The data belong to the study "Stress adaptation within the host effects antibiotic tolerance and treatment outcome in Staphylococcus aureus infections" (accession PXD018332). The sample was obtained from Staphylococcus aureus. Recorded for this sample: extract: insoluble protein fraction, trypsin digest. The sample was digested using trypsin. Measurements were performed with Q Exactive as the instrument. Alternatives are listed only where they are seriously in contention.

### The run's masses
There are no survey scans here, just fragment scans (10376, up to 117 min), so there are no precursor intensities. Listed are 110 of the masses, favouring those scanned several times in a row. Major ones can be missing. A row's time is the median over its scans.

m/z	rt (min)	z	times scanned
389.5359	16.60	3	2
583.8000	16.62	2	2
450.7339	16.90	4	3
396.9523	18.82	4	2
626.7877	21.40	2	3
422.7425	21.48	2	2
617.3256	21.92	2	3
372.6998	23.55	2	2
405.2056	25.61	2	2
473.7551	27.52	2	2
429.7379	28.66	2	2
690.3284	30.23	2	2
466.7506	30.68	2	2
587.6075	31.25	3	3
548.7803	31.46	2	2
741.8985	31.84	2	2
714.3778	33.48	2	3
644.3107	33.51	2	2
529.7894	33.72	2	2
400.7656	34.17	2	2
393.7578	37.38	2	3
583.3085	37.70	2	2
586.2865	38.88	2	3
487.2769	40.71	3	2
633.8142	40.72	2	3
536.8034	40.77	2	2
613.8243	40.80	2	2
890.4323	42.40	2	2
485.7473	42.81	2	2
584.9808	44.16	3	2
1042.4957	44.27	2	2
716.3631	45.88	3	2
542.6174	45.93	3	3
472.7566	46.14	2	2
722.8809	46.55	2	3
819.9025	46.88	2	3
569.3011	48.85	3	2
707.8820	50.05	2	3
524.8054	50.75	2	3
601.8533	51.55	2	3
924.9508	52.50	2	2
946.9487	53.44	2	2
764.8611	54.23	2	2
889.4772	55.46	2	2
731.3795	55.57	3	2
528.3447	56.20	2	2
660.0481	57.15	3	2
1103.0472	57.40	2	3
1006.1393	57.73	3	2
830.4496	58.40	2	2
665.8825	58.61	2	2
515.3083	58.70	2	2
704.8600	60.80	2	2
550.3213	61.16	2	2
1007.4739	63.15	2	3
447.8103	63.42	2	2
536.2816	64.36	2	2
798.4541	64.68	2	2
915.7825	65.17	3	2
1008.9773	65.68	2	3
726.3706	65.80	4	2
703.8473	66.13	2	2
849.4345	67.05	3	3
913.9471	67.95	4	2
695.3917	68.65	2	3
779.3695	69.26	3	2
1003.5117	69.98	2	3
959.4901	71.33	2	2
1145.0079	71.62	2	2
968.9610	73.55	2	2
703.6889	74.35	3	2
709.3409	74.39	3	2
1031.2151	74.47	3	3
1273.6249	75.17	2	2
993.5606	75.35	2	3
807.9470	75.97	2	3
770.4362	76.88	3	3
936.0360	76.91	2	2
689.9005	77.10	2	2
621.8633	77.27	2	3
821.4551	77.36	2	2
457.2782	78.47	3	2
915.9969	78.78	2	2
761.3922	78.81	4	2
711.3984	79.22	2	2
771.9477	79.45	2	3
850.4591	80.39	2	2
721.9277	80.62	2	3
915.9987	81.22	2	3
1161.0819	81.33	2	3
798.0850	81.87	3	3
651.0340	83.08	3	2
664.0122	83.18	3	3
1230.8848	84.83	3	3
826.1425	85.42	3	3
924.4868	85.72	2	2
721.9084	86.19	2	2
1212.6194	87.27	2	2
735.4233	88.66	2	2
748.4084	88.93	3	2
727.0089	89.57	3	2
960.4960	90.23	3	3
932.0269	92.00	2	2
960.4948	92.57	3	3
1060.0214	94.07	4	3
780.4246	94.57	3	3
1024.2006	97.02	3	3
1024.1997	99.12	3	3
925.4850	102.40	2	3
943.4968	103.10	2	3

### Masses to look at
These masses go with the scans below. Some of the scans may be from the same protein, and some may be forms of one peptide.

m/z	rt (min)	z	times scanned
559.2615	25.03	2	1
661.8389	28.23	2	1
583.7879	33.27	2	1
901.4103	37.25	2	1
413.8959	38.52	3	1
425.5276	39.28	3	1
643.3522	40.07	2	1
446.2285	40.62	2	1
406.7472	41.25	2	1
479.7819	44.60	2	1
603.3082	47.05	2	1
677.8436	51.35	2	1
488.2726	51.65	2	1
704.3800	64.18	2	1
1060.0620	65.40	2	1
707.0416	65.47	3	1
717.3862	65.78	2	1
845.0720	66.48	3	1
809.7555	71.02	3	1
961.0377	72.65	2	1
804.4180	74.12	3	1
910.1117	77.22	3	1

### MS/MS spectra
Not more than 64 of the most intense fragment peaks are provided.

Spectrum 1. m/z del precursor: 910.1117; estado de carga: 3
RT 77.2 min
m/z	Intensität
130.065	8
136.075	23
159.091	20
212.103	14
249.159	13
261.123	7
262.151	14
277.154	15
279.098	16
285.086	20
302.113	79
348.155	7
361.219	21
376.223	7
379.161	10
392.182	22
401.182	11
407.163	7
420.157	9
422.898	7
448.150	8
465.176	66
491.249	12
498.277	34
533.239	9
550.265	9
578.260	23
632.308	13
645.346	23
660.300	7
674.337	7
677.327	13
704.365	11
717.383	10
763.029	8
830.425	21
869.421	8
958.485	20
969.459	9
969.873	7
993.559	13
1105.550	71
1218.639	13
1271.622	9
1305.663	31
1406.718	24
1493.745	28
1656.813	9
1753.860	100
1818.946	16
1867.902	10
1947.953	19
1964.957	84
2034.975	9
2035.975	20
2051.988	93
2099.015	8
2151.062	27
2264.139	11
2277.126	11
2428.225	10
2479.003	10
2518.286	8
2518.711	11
Putative peptide: WDYLVSPNPYSTSIFQNAFHVSR
Match confidence: 0.99
Source protein: CDP-glycerol--glycerophosphate glycerophosphotransferase (ACR79_06145, A0A0D6GFY0)
Peak assignments: y15 1753.86, y18 2051.99, y17 1964.96, b2 302.11, y9 1105.55, b3 465.18, y4 498.28, y11 1305.66, y13 1493.75, y19 2151.06, y12 1406.72, imm. Y 136.08, b4 578.26, y5 645.35, internal-DYL 392.18, y7 830.43, y3 361.22, y18-NH3 isotope 2035.98, imm. W 159.09, y8 958.49, internal-DY 279.10, internal-YL 277.15, y2 262.15, internal-PN 212.10, b5 677.33, internal-YL-CO 249.16, y10 1218.64, internal-DYLV 491.25, y20 2264.14, y16 1867.90, y14 1656.81, y22²⁺ 1271.62, a4 550.27, y18-NH3 2034.98, internal-PYS 348.16, internal-YLV 376.22, internal-PY 261.12, internal-PNPYST 660.30

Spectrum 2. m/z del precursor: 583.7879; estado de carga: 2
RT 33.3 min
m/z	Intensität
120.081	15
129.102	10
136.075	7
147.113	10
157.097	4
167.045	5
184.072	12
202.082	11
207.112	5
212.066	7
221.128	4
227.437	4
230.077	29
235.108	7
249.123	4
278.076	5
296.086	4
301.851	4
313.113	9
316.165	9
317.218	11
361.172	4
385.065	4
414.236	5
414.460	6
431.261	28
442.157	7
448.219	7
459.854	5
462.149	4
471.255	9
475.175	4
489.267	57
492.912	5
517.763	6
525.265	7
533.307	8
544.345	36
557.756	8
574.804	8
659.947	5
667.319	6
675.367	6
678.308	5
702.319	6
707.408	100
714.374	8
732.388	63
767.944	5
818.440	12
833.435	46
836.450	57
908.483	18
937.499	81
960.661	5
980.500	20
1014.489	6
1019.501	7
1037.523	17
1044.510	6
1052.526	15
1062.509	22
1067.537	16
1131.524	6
Putative peptide: NDTEYINGIK
Match confidence: 0.99
Source protein: CDP-glycerol--glycerophosphate glycerophosphotransferase (ACR79_06145, A0A0D6GFY0)
Peak assignments: y6 707.41, y8 937.50, y7 836.45, y5 544.35, b2 230.08, y4 431.26, y9 1052.53, y7-H2O 818.44, y3 317.22, a2 202.08, y1-H2O 129.10, y1 147.11, b3-H2O 313.11, imm. Y 136.08, b2-H2O 212.07, internal-YING 448.22, b4-H2O 442.16, y9-H2O²⁺ 517.76, y4-NH3 414.24

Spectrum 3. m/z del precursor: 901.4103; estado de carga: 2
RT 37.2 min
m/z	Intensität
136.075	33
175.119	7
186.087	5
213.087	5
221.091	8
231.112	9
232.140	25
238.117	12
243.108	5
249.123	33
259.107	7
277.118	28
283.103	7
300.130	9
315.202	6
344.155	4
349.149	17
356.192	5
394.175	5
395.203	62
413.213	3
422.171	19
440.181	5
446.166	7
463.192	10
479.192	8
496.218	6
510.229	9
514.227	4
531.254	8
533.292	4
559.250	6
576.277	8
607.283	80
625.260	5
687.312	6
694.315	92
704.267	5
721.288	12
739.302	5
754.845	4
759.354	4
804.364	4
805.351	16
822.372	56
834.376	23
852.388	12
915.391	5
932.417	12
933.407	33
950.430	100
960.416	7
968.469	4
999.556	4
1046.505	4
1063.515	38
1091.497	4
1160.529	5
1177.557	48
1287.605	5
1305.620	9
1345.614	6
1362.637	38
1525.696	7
Putative peptide: EFYGQNIQQSPDYGR
Match confidence: 0.99
Source protein: Aldehyde dehydrogenase (ALDH, Q9K3F0)
Peak assignments: y8 950.43, y6 694.32, y5 607.28, y3 395.20, y7 822.37, y10 1177.56, y9 1063.52, y12 1362.64, imm. Y 136.08, a2 249.12, y8-NH3 933.41, b2 277.12, y2 232.14, b7-H2O 834.38, b3-H2O 422.17, internal-YGQ 349.15, y7-NH3 805.35, b7 852.39, b6-H2O 721.29, y8-H2O 932.42, internal-YGQN 463.19, y11 1305.62, internal-GQN 300.13, y4 510.23, b4-H2O 479.19, internal-YG 221.09, b2-H2O 259.11, y1 175.12, y13 1525.70, internal-FYGQ 496.22, y12-NH3 1345.61, internal-GQ 186.09, y10-NH3 1160.53, b5 625.26, b6 739.30, internal-PD 213.09, internal-QN 243.11, internal-QNI 356.19, y11-H2O 1287.61, b3 440.18, y7-H2O 804.36, y13-NH3²⁺ 754.85, internal-QQS 344.16, internal-GQNI 413.21

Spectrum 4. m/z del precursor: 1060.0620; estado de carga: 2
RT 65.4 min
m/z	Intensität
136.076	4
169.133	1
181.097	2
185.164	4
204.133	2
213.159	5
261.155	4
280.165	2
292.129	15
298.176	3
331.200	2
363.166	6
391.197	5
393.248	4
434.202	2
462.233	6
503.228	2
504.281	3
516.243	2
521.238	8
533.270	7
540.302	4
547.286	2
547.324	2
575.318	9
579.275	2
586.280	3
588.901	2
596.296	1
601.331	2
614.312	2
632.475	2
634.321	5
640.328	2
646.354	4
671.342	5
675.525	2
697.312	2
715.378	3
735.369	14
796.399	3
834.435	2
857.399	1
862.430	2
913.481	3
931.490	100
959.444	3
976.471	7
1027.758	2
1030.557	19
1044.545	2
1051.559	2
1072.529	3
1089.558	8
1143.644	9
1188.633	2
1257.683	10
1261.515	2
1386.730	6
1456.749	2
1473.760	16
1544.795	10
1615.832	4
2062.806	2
Putative peptide: IVYQAASENLVPVTLEMGGK
Match confidence: 0.99
Source protein: Aldehyde dehydrogenase (ALDH, Q9K3F0)
Peak assignments: y9 931.49, y10 1030.56, y14 1473.76, internal-YQ 292.13, y7 735.37, y15 1544.80, y12 1257.68, y11 1143.64, b5 575.32, y5 521.24, b10 1089.56, b9 976.47, y13 1386.73, internal-YQA 363.17, internal-VYQA 462.23, internal-VYQ 391.20, y6 634.32, internal-PVTLEM 671.34, b2 213.16, y16 1615.83, y3 261.16, internal-PVTLE 540.30, b6 646.35, a2 185.16, imm. Y 136.08, b4 504.28, y9-H2O 913.48, b9-NH3 959.44, b10-NH3 1072.53, internal-PVT 298.18, b7-H2O 715.38, b11 1188.63, y5-H2O 503.23, internal-PVT-H2O 280.17, a5 547.32, y8 834.44, internal-YQAA 434.20, b8 862.43, y2 204.13

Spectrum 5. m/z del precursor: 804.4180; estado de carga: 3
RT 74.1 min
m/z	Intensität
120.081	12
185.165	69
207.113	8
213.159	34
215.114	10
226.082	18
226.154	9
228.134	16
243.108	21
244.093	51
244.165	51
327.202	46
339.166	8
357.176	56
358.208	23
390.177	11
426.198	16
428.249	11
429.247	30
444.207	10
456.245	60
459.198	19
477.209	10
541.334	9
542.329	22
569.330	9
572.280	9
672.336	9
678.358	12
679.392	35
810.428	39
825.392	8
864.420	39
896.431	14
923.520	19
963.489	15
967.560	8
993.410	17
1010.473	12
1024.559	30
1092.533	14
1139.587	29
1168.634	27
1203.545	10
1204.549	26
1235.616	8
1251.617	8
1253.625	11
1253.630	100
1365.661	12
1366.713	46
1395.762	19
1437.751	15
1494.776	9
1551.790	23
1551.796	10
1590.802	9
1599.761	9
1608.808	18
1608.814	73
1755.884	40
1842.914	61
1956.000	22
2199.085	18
Putative peptide: VINELSFGGGAINDTLMHLANPK
Match confidence: 0.99
Source protein: Aldehyde dehydrogenase (ALDH, Q9K3F0)
Peak assignments: y11 1253.63, y16 1608.81, a2 185.17, y18 1842.91, b4 456.25, internal-INE 357.18, internal-NE 244.09, y2 244.17, b3 327.20, y12 1366.71, y17 1755.88, y7 810.43, y6 679.39, b2 213.16, y9 1024.56, y4 429.25, y10 1139.59, y3 358.21, y5 542.33, y19 1956.00, internal-GGGA 243.11, y8 923.52, y21 2199.09, internal-NE-H2O 226.08, internal-IN 228.13, y13 1437.75, imm. F 120.08, a4 428.25, internal-NELS 444.21, y15 1551.80, b5 569.33, y2-H2O 226.15, y14 1494.78, a5 541.33, y16-H2O 1590.80, y11-H2O 1235.62, internal-INE-H2O 339.17
Probable co-eluting peptide: VWYHDEYPLIEVGEFELNR (3+, m/z 803.39): y5 678.36, y7 864.42, y8 963.49, b7 993.41, y9 1092.53, b9 1203.55

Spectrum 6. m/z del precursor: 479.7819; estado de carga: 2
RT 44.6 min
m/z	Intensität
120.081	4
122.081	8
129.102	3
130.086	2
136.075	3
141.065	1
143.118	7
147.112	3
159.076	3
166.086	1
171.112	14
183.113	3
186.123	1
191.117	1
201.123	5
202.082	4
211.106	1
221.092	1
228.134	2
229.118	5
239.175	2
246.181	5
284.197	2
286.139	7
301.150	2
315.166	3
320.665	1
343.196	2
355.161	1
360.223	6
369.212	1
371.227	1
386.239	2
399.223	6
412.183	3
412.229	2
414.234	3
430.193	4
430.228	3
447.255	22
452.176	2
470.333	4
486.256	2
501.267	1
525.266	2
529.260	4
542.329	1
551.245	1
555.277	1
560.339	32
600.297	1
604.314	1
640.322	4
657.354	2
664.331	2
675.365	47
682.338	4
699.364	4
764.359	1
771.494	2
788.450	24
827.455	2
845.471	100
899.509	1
Putative peptide: IGLDISNVK
Match confidence: 0.99
Source protein: CDP-glycerol--glycerophosphate glycerophosphotransferase (ACR79_06145, A0A0D6GFY0)
Peak assignments: y8 845.47, y6 675.37, y5 560.34, y7 788.45, y4 447.26, b2 171.11, internal-GLD 286.14, a2 143.12, y3 360.22, b4 399.22, internal-LD 229.12, internal-IS 201.12, y2 246.18, internal-SN 202.08, internal-DISN 430.19, y1 147.11, y8-H2O²⁺ 414.23, y4-NH3 430.23, internal-ISN 315.17, y1-H2O 129.10, internal-IS-H2O 183.11, y3-NH3 343.20, internal-SNV 301.15, y1-NH3 130.09, y8-H2O 827.46, y6-H2O 657.35, b3 284.20, a4 371.23, y5-H2O 542.33

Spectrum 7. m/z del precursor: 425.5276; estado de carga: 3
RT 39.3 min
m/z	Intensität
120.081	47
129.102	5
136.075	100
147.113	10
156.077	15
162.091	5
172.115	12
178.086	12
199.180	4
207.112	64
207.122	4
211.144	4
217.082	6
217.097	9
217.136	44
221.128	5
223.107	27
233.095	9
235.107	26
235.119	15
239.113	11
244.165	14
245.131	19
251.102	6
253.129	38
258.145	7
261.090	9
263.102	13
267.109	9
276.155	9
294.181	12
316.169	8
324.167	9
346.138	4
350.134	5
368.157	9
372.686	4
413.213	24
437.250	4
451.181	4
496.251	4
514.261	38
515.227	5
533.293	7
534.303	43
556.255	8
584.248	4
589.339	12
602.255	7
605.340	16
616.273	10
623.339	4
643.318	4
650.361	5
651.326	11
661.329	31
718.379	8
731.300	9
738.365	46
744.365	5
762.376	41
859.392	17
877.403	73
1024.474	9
Putative peptide: YSFDTFTHEK
Match confidence: 0.99
Source protein: Aldehyde dehydrogenase (ALDH, Q9K3F0)
Peak assignments: imm. Y 136.08, y7 877.40, y3²⁺ 207.11, imm. F 120.08, y6 762.38, y4 514.26, y5 661.33, a2 223.11, internal-SF 235.11, y3 413.21, y7-H2O 859.39, internal-FD 263.10, internal-TH 239.11, y1 147.11, y8 1024.47, y2 276.16, internal-THE 368.16, internal-HE 267.11, internal-SF-H2O 217.10, y9²⁺ 556.26, y2-H2O 258.15, internal-DT 217.08, b2 251.10, internal-FTHE 515.23, internal-SFD 350.13, y1-H2O 129.10, y6-H2O 744.37, internal-SFDT 451.18, y4-H2O 496.25, y5-H2O 643.32, y6-H2O²⁺ 372.69

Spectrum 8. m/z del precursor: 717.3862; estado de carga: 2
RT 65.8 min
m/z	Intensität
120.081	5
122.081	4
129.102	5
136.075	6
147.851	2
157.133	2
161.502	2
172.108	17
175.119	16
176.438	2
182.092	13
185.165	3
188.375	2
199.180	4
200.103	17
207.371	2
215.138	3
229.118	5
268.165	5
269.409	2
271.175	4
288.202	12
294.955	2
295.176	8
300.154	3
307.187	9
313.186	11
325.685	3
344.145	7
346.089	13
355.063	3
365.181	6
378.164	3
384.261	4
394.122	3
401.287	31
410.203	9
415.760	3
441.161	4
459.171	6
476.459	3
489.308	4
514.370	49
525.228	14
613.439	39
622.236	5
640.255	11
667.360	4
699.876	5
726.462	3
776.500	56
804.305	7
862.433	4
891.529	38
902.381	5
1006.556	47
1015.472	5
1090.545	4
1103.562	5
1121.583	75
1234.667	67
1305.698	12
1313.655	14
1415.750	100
Putative peptide: QALDDDYVILLR
Match confidence: 0.99
Source protein: CDP-glycerol--glycerophosphate glycerophosphotransferase (ACR79_06145, A0A0D6GFY0)
Peak assignments: y9 1121.58, y10 1234.67, y6 776.50, y4 514.37, y8 1006.56, y5 613.44, y7 891.53, y3 401.29, a2 172.11, b2 200.10, y1 175.12, b5-H2O 525.23, b2-H2O 182.09, internal-DDD 346.09, y11 1305.70, y2 288.20, b6-H2O 640.26, b3 313.19, b4-H2O 410.20, b3-H2O 295.18, internal-LDD 344.15, b7-NH3 804.31, internal-LDDD 459.17, imm. Y 136.08, y9-H2O 1103.56, internal-LD 229.12, b8-H2O 902.38, b9-H2O 1015.47, y3-NH3 384.26, y2-NH3 271.18, internal-YVIL 489.31, internal-ALD 300.15, internal-DYV 378.16, internal-DDY 394.12

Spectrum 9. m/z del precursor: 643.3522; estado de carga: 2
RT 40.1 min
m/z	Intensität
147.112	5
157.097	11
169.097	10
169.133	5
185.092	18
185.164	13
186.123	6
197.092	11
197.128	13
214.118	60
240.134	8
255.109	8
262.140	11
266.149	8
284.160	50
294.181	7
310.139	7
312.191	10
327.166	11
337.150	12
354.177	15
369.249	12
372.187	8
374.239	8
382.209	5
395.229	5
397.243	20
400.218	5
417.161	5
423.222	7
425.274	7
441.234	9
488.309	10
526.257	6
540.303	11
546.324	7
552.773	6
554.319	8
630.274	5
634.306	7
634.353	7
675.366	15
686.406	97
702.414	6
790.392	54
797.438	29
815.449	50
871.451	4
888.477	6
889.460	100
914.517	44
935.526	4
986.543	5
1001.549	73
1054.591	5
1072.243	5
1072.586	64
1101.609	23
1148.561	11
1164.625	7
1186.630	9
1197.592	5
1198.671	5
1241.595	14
Putative peptide: SPVIVDETANIK
Match confidence: 0.99
Source protein: Aldehyde dehydrogenase (ALDH, Q9K3F0)
Peak assignments: y8 889.46, y7 790.39, b3 284.16, y10 1101.61, b4 397.24, b2 185.09, y6 675.37, a4 369.25, a2 157.10, b3-H2O 266.15, y3 374.24, y5 546.32, p-H2O²⁺ 634.35, y11 1198.67, internal-TANI 400.22, y1 147.11, internal-DETA 417.16, y8-H2O 871.45
Probable co-eluting peptide: VNASVEPTLIDK (2+, m/z 643.35): b2 214.12, y2 262.14, b4 372.19, y4 488.31, y6 686.41, y7 815.45, y8 914.52, y9 1001.55, y10 1072.59, y11 1186.63

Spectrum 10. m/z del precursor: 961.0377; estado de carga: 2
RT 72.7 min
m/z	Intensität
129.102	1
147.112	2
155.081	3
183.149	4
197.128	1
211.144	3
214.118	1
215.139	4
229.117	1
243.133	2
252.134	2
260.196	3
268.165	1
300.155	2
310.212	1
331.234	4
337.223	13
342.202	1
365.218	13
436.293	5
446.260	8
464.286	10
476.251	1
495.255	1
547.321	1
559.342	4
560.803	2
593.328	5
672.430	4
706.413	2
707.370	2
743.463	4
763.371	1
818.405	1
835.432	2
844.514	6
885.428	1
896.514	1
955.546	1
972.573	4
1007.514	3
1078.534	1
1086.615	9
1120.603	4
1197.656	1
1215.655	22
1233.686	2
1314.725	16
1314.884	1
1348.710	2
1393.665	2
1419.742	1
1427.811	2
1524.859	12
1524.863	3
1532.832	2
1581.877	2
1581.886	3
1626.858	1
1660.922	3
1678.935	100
Putative peptide: ELPGPIVENQTALIDALK
Match confidence: 0.99
Source protein: CDP-glycerol--glycerophosphate glycerophosphotransferase (ACR79_06145, A0A0D6GFY0)
Peak assignments: y16 1678.94, y11 1215.66, y12 1314.73, internal-LPGP 365.22, internal-PGPIV 464.29, y10 1086.62, y4 446.26, y8 844.51, internal-PGPIVE 593.33, y5 559.34, a2 215.14, y3 331.23, y6 672.43, y7 743.46, internal-LP-CO 183.15, y9 972.57, y15 1581.89, y16-H2O 1660.92, y2 260.20, y14 1524.86, internal-PG 155.08, internal-LP 211.14, y1 147.11, b2 243.13, internal-PGP 252.13, b7 706.41, internal-IDA 300.16, y13 1427.81, y1-H2O 129.10, y9-NH3 955.55, internal-PIV 310.21, y11-H2O 1197.66, y17²⁺ 896.51, internal-VE 229.12, internal-IVE 342.20, internal-LPG 268.17, b5-H2O 476.25

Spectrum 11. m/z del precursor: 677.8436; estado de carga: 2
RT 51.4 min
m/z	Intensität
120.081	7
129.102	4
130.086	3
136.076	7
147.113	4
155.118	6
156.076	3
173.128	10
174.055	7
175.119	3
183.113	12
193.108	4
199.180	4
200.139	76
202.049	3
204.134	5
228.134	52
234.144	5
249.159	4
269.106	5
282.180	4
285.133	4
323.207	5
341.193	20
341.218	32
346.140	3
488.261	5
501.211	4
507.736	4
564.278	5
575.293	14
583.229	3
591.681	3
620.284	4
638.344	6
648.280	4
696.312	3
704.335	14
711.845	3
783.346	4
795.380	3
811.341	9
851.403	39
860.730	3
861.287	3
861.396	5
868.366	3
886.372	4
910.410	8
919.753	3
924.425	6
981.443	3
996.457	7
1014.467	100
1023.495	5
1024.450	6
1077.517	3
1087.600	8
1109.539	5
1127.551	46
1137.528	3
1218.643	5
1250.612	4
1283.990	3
Putative peptide: NLIYFESFHGK
Match confidence: 0.99
Source protein: CDP-glycerol--glycerophosphate glycerophosphotransferase (ACR79_06145, A0A0D6GFY0)
Peak assignments: y8 1014.47, a2 200.14, b2 228.13, y9 1127.55, y7 851.40, b3 341.22, y3 341.19, y5 575.29, y6 704.34, y8-H2O 996.46, imm. F 120.08, imm. Y 136.08, y9-H2O 1109.54, y9²⁺ 564.28, b3-H2O 323.21, y2 204.13, y4 488.26, internal-ESFH 501.21, y1-H2O 129.10, y8²⁺ 507.74, y1 147.11, internal-FH 285.13, y1-NH3 130.09
Probable co-eluting peptide: HMAQDIVDLVSK (2+, m/z 678.35): y2 234.14, b2 269.11, b5 583.23, b6 696.31, b7 795.38, b8 910.41, b9 1023.50, y10 1087.60, y11 1218.64

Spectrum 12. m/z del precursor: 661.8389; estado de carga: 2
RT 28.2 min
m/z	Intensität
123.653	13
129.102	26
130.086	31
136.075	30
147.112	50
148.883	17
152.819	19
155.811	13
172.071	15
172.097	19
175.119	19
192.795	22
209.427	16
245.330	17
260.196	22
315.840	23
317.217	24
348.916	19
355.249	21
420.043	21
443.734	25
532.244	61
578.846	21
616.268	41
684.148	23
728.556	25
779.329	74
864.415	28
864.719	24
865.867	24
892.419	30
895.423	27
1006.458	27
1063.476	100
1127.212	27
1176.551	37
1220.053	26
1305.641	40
Putative peptide: RNDTEYINGIK
Match confidence: 0.99
Source protein: CDP-glycerol--glycerophosphate glycerophosphotransferase (ACR79_06145, A0A0D6GFY0)
Peak assignments: b9 1063.48, b6 779.33, b9²⁺ 532.24, y1 147.11, b5 616.27, b10 1176.55, y1-NH3 130.09, imm. Y 136.08, b7 892.42, a7 864.42, b8 1006.46, y1-H2O 129.10, y3 317.22, y2 260.20, internal-NG 172.07

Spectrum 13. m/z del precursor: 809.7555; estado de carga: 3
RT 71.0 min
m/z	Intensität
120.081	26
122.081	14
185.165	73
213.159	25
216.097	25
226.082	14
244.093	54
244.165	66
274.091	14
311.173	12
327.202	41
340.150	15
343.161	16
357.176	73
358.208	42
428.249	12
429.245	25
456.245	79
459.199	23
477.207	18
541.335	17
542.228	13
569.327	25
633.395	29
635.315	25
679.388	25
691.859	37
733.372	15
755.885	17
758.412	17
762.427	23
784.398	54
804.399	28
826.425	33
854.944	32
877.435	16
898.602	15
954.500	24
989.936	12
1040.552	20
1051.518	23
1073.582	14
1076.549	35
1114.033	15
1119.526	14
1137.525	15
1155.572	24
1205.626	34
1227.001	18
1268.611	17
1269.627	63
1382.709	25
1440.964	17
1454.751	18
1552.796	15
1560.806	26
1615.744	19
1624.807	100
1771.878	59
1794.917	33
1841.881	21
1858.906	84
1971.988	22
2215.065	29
Relative to scan 5, the neutral mass is about 16.01 Da heavier. Recurring here: that scan's b2, b3, b4, b5, y2, y3, y4 and y6. Moved by the same mass: that scan's y7 to 826.43, y9 to 1040.55, y11 to 1269.63, y12 to 1382.71, y16 to 1624.81.
Putative peptide: VINELSFGGGAINDTLM(ox)HLANPK
Match confidence: 0.99
Source protein: Aldehyde dehydrogenase (ALDH, Q9K3F0)
Peak assignments: y16 1624.81, y18 1858.91, b4 456.25, a2 185.17, internal-INE 357.18, y2 244.17, y11 1269.63, y17 1771.88, internal-NE 244.09, y15²⁺ 784.40, y3 358.21, b3 327.20, y12²⁺ 691.86, y11-CH4SO 1205.63, y7 826.43, y18-CH4SO 1794.92, y21 2215.07, y16-NH3²⁺ 804.40, imm. F 120.08, y16-CH4SO 1560.81, internal-NE-CO 216.10, b2 213.16, y4 429.25, b5 569.33, y6 679.39, y12 1382.71, y11²⁺ 635.32, y10 1155.57, y7-CH4SO 762.43, y19 1971.99, y18-NH3 1841.88, y9 1040.55, a5 541.34, y14²⁺ 755.89, internal-IND 343.16, y17-H2O²⁺ 877.44, internal-NE-H2O 226.08, a4 428.25

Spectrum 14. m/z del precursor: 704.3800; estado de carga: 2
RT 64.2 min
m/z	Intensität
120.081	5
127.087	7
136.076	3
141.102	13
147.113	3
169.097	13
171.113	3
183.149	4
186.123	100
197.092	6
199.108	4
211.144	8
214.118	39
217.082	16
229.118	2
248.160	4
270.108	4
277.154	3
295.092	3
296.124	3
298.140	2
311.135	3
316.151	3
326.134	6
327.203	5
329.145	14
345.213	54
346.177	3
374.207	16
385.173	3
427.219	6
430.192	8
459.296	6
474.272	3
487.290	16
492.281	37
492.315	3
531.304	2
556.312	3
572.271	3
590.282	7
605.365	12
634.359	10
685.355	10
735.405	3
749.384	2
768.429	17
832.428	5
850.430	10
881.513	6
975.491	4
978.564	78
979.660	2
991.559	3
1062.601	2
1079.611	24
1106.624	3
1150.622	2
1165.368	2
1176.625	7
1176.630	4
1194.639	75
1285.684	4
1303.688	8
Putative peptide: NVDTPLYLFPTK
Match confidence: 0.99
Source protein: Aldehyde dehydrogenase (ALDH, Q9K3F0)
Peak assignments: a2 186.12, y8 978.56, y10 1194.64, y3 345.21, b2 214.12, y4 492.28, y9 1079.61, y6 768.43, internal-PLY 374.21, internal-DT 217.08, internal-PLYL 487.29, b3 329.15, y5 605.37, internal-PLYLF 634.36, b4 430.19, internal-PL 211.14, b2-NH3 197.09, internal-DTPL 427.22, y7 881.51, imm. F 120.08, y3-H2O 327.20, y2 248.16, internal-TP 199.11, y10-H2O 1176.63, internal-PL-CO 183.15, y4-H2O 474.27, internal-VDT 316.15, imm. Y 136.08, internal-TP-CO 171.11, b3-H2O 311.14, internal-FPT 346.18, y1 147.11, internal-LY 277.15, internal-VDT-H2O 298.14, y9-H2O²⁺ 531.30

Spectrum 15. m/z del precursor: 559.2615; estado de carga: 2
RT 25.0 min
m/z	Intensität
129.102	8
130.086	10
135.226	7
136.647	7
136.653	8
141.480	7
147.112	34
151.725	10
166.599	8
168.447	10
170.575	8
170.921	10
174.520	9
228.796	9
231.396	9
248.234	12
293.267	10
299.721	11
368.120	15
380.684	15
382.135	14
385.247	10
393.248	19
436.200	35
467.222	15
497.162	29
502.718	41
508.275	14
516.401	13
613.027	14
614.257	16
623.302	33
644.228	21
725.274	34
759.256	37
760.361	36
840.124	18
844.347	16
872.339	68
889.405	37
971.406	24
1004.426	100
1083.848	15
Putative peptide: IDEHDDFVK
Match confidence: 0.99
Source protein: CDP-glycerol--glycerophosphate glycerophosphotransferase (ACR79_06145, A0A0D6GFY0)
Peak assignments: y8 1004.43, b7 872.34, y8²⁺ 502.72, y7 889.41, y6 760.36, y7-H2O²⁺ 436.20, b6 725.27, y1 147.11, y5 623.30, internal-DEHD 497.16, b8 971.41, y3 393.25, a7 844.35, y6²⁺ 380.68, internal-HDD 368.12, y4 508.28, internal-DEH 382.14, y1-NH3 130.09, y1-H2O 129.10

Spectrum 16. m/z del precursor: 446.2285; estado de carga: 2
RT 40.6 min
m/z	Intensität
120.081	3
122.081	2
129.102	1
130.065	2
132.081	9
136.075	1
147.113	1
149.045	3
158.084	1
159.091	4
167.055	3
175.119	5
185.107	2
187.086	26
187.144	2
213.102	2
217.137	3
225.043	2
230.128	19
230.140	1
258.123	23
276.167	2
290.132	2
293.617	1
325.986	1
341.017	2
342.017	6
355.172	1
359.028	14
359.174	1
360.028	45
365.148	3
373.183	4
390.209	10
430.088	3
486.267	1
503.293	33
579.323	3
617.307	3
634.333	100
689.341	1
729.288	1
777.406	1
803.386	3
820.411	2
Putative peptide: AWMINTR
Match confidence: 0.99
Source protein: CDP-glycerol--glycerophosphate glycerophosphotransferase (ACR79_06145, A0A0D6GFY0)
Peak assignments: y5 634.33, y4 503.29, b2 258.12, a2 230.13, y3 390.21, y1 175.12, y3-NH3 373.18, imm. W 159.09, y6-NH3 803.39, y5-NH3 617.31, y2 276.17, y6 820.41, internal-MIN 359.17, y4-NH3 486.27

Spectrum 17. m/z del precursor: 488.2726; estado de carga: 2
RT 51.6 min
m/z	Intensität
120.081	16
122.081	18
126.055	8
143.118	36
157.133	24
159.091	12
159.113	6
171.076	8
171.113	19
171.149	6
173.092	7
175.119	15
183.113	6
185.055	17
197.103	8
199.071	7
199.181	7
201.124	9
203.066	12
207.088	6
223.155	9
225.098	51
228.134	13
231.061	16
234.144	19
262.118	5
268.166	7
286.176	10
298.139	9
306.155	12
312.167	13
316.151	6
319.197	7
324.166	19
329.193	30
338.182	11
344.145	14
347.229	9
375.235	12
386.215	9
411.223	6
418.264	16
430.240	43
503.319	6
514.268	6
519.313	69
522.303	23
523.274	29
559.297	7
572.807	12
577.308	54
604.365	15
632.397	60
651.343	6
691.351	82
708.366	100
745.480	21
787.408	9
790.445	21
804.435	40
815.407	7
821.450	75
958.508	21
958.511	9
Putative peptide: DDLITALSK
Match confidence: 0.95
Source protein: Aldehyde dehydrogenase (ALDH, Q9K3F0)
Peak assignments: y5 519.31, y6 632.40, y7 745.48, y2 234.14, y4 418.26, b2 231.06, b3 344.15, a2 203.07, y3 347.23, y4-NH3²⁺ 201.12, a3 316.15

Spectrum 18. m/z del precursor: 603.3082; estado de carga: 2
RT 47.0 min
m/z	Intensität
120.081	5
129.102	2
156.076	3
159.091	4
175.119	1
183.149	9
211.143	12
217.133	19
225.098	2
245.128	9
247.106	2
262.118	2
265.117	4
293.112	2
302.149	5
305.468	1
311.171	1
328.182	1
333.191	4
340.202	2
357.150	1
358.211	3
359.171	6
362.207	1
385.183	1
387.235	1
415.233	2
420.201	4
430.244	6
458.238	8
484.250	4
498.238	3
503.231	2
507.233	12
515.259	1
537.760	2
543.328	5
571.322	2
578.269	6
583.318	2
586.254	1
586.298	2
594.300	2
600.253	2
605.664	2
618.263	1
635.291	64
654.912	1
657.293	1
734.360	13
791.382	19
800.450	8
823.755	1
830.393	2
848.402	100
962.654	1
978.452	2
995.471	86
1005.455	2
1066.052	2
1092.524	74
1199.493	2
Putative peptide: LPFGGVGASGMGR
Match confidence: 0.99
Source protein: Aldehyde dehydrogenase (ALDH, Q9K3F0)
Peak assignments: y10 848.40, y11 995.47, y12 1092.52, y7 635.29, y9 791.38, internal-PF-CO 217.13, y8 734.36, b2 211.14, y5 507.23, a2 183.15, internal-PF 245.13, internal-PFGGV 458.24, y6 578.27, y8-NH3²⁺ 359.17, imm. F 120.08, a6 543.33, internal-PFG 302.15, y4 420.20, b3 358.21, y11²⁺ 498.24, b4 415.23, internal-FGG 262.12, b6 571.32, y10-H2O 830.39, p-H2O²⁺ 594.30, y12-H2O²⁺ 537.76, y11-NH3 978.45, b3-H2O 340.20, y7-NH3 618.26, y1 175.12, internal-PFGGVG 515.26

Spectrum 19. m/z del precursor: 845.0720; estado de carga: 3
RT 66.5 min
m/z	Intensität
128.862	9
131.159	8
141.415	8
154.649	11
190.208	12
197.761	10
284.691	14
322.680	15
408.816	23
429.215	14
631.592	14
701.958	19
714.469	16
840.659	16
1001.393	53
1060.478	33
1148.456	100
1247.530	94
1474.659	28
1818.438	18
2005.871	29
Putative peptide: LTSLLNSAQMNIVFGGHSDEDER
Match confidence: 0.60
Source protein: Aldehyde dehydrogenase (ALDH, Q9K3F0), if the peptide is right
Peak assignments: y10 1148.46, y11 1247.53, y9 1001.39, y18 2005.87, y13 1474.66

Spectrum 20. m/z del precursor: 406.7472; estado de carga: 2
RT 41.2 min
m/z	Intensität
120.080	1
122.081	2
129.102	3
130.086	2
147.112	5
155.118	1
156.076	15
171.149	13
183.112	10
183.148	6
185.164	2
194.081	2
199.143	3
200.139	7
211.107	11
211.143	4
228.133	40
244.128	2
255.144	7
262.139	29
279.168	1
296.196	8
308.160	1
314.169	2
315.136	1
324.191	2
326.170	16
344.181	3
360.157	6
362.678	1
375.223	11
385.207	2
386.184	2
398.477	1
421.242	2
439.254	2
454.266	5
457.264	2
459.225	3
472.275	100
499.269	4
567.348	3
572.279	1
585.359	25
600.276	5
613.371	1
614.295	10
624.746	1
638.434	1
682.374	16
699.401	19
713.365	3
Putative peptide: LNIPLDK
Match confidence: 0.99
Source protein: CDP-glycerol--glycerophosphate glycerophosphotransferase (ACR79_06145, A0A0D6GFY0)
Peak assignments: y4 472.28, b2 228.13, y2 262.14, y5 585.36, y6 699.40, y6-NH3 682.37, internal-PLD 326.17, y3 375.22, b2-NH3 211.11, a2 200.14, internal-IP-CO 183.15, y4-H2O 454.27, y1 147.11, internal-IP 211.14, y5-H2O 567.35, y1-H2O 129.10, internal-IPLD 439.25, y2-H2O 244.13, b3-NH3 324.19, b4-NH3 421.24, y1-NH3 130.09

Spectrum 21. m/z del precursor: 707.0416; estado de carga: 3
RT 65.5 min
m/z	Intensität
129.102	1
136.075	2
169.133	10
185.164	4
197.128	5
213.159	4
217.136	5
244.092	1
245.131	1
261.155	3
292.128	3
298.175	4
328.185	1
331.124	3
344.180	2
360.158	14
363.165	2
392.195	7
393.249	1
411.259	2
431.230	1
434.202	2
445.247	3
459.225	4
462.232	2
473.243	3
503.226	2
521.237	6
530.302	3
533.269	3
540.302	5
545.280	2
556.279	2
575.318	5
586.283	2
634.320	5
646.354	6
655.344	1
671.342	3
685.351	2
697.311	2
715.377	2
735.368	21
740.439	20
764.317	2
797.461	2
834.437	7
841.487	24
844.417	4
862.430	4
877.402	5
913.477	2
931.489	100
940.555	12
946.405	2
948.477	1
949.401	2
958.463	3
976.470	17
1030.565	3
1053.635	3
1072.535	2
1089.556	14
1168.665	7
Same neutral mass as scan 4, at another charge and at about the same time. The peaks in common include scan 4's b10, y3, y5, y6, y7, y8, y9 and y10.
Putative peptide: IVYQAASENLVPVTLEMGGK
Match confidence: 0.99
Source protein: Aldehyde dehydrogenase (ALDH, Q9K3F0)
Peak assignments: y9 931.49, y7 735.37, b9 976.47, b10 1089.56, internal-VP-CO 169.13, y8 834.44, y4 392.20, y5 521.24, b6 646.35, internal-PVTLE 540.30, b5 575.32, y6 634.32, internal-VP 197.13, a2 185.16, b2 213.16, b8-H2O 844.42, internal-PVT 298.18, b8 862.43, y3 261.16, y10 1030.57, internal-YQ 292.13, b9-H2O 958.46, internal-SEN 331.12, internal-PVTLEM 671.34, b7-H2O 715.38, y9-H2O 913.48, internal-VYQA 462.23, imm. Y 136.08, internal-YQA 363.17, internal-YQAA 434.20, y5-H2O 503.23, b10-NH3 1072.54, internal-TLE 344.18, internal-PVTL 411.26, y13-NH3²⁺ 685.35, y1-H2O 129.10, internal-EN 244.09, a9 948.48

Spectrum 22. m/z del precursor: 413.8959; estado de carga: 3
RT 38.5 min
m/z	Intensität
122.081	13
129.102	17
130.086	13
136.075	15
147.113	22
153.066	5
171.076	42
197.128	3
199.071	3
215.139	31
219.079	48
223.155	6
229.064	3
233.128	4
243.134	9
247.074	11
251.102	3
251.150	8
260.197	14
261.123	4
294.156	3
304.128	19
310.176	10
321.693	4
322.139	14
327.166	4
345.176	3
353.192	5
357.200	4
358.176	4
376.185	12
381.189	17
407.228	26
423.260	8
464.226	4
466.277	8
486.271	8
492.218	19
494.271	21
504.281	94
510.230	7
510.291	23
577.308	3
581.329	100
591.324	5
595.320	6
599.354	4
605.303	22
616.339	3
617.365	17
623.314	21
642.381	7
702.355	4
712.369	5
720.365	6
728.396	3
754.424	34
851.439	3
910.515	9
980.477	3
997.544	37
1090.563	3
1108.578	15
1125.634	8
Putative peptide: LESGVHLPPYK
Match confidence: 0.99
Source protein: Aldehyde dehydrogenase (ALDH, Q9K3F0)
Peak assignments: y4 504.28, y9 997.54, y6 754.42, a2 215.14, y3 407.23, b6-H2O 605.30, y1 147.11, b6 623.31, internal-SGVH 381.19, y1-H2O 129.10, y5 617.37, imm. Y 136.08, y10-H2O 1108.58, y1-NH3 130.09, y2 310.18, y8 910.52, b2 243.13, y4-H2O 486.27, internal-HL 251.15, a6 595.32, internal-HL-CO 223.16, internal-PPY 358.18, internal-PY-CO 233.13, internal-PY 261.12, internal-GVH 294.16
Probable co-eluting peptide: DMASYLK (2+, m/z 414.20): b2 247.07, y2 260.20, y3 423.26, y4 510.29, y5 581.33, y6 712.37

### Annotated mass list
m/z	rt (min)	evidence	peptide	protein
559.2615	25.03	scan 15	IDEHDDFVK	CDP-glycerol--glycerophosphate glycerophosphotransferase (A0A0D6GFY0)
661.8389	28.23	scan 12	RNDTEYINGIK	CDP-glycerol--glycerophosphate glycerophosphotransferase (A0A0D6GFY0)
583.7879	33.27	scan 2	NDTEYINGIK	CDP-glycerol--glycerophosphate glycerophosphotransferase (A0A0D6GFY0)
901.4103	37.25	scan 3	EFYGQNIQQSPDYGR	ALDH
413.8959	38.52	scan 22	LESGVHLPPYK	ALDH
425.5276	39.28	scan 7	YSFDTFTHEK	ALDH
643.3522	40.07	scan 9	SPVIVDETANIK	ALDH
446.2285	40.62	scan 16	AWMINTR	CDP-glycerol--glycerophosphate glycerophosphotransferase (A0A0D6GFY0)
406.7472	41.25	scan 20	LNIPLDK	CDP-glycerol--glycerophosphate glycerophosphotransferase (A0A0D6GFY0)
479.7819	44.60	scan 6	IGLDISNVK	CDP-glycerol--glycerophosphate glycerophosphotransferase (A0A0D6GFY0)
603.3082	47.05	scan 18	LPFGGVGASGMGR	ALDH
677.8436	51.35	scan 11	NLIYFESFHGK	CDP-glycerol--glycerophosphate glycerophosphotransferase (A0A0D6GFY0)
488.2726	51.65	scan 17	DDLITALSK	ALDH
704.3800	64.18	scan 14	NVDTPLYLFPTK	ALDH
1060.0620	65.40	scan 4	IVYQAASENLVPVTLEMGGK	ALDH
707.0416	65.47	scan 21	IVYQAASENLVPVTLEMGGK	ALDH
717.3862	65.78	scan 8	QALDDDYVILLR	CDP-glycerol--glycerophosphate glycerophosphotransferase (A0A0D6GFY0)
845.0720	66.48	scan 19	LTSLLNSAQMNIVFGGHSDEDER (uncertain)	ALDH, if the peptide is right
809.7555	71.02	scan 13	VINELSFGGGAINDTLM(ox)HLANPK	ALDH
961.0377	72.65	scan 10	ELPGPIVENQTALIDALK	CDP-glycerol--glycerophosphate glycerophosphotransferase (A0A0D6GFY0)
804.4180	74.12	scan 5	VINELSFGGGAINDTLMHLANPK	ALDH
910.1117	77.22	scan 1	WDYLVSPNPYSTSIFQNAFHVSR	CDP-glycerol--glycerophosphate glycerophosphotransferase (A0A0D6GFY0)

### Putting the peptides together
- Scans 1, 2, 6, 8, 10, 11, 12, 15, 16 and 20: 10 peptides of CDP-glycerol--glycerophosphate glycerophosphotransferase (ACR79_06145, A0A0D6GFY0). These scans cover residues 28-38, 95-101, 126-134, 154-176, 194-204, 207-213, 246-257, 266-274 and 334-351 of its 389 residues.
- Scans 3, 4, 5, 7, 9, 13, 14, 17, 18, 21 and 22: 9 peptides of Aldehyde dehydrogenase (ALDH, Q9K3F0). These scans cover residues 86-97, 195-226, 258-266, 270-284, 379-414, 419-428 and 437-447 of its 459 residues. Scan 19 may belong here too.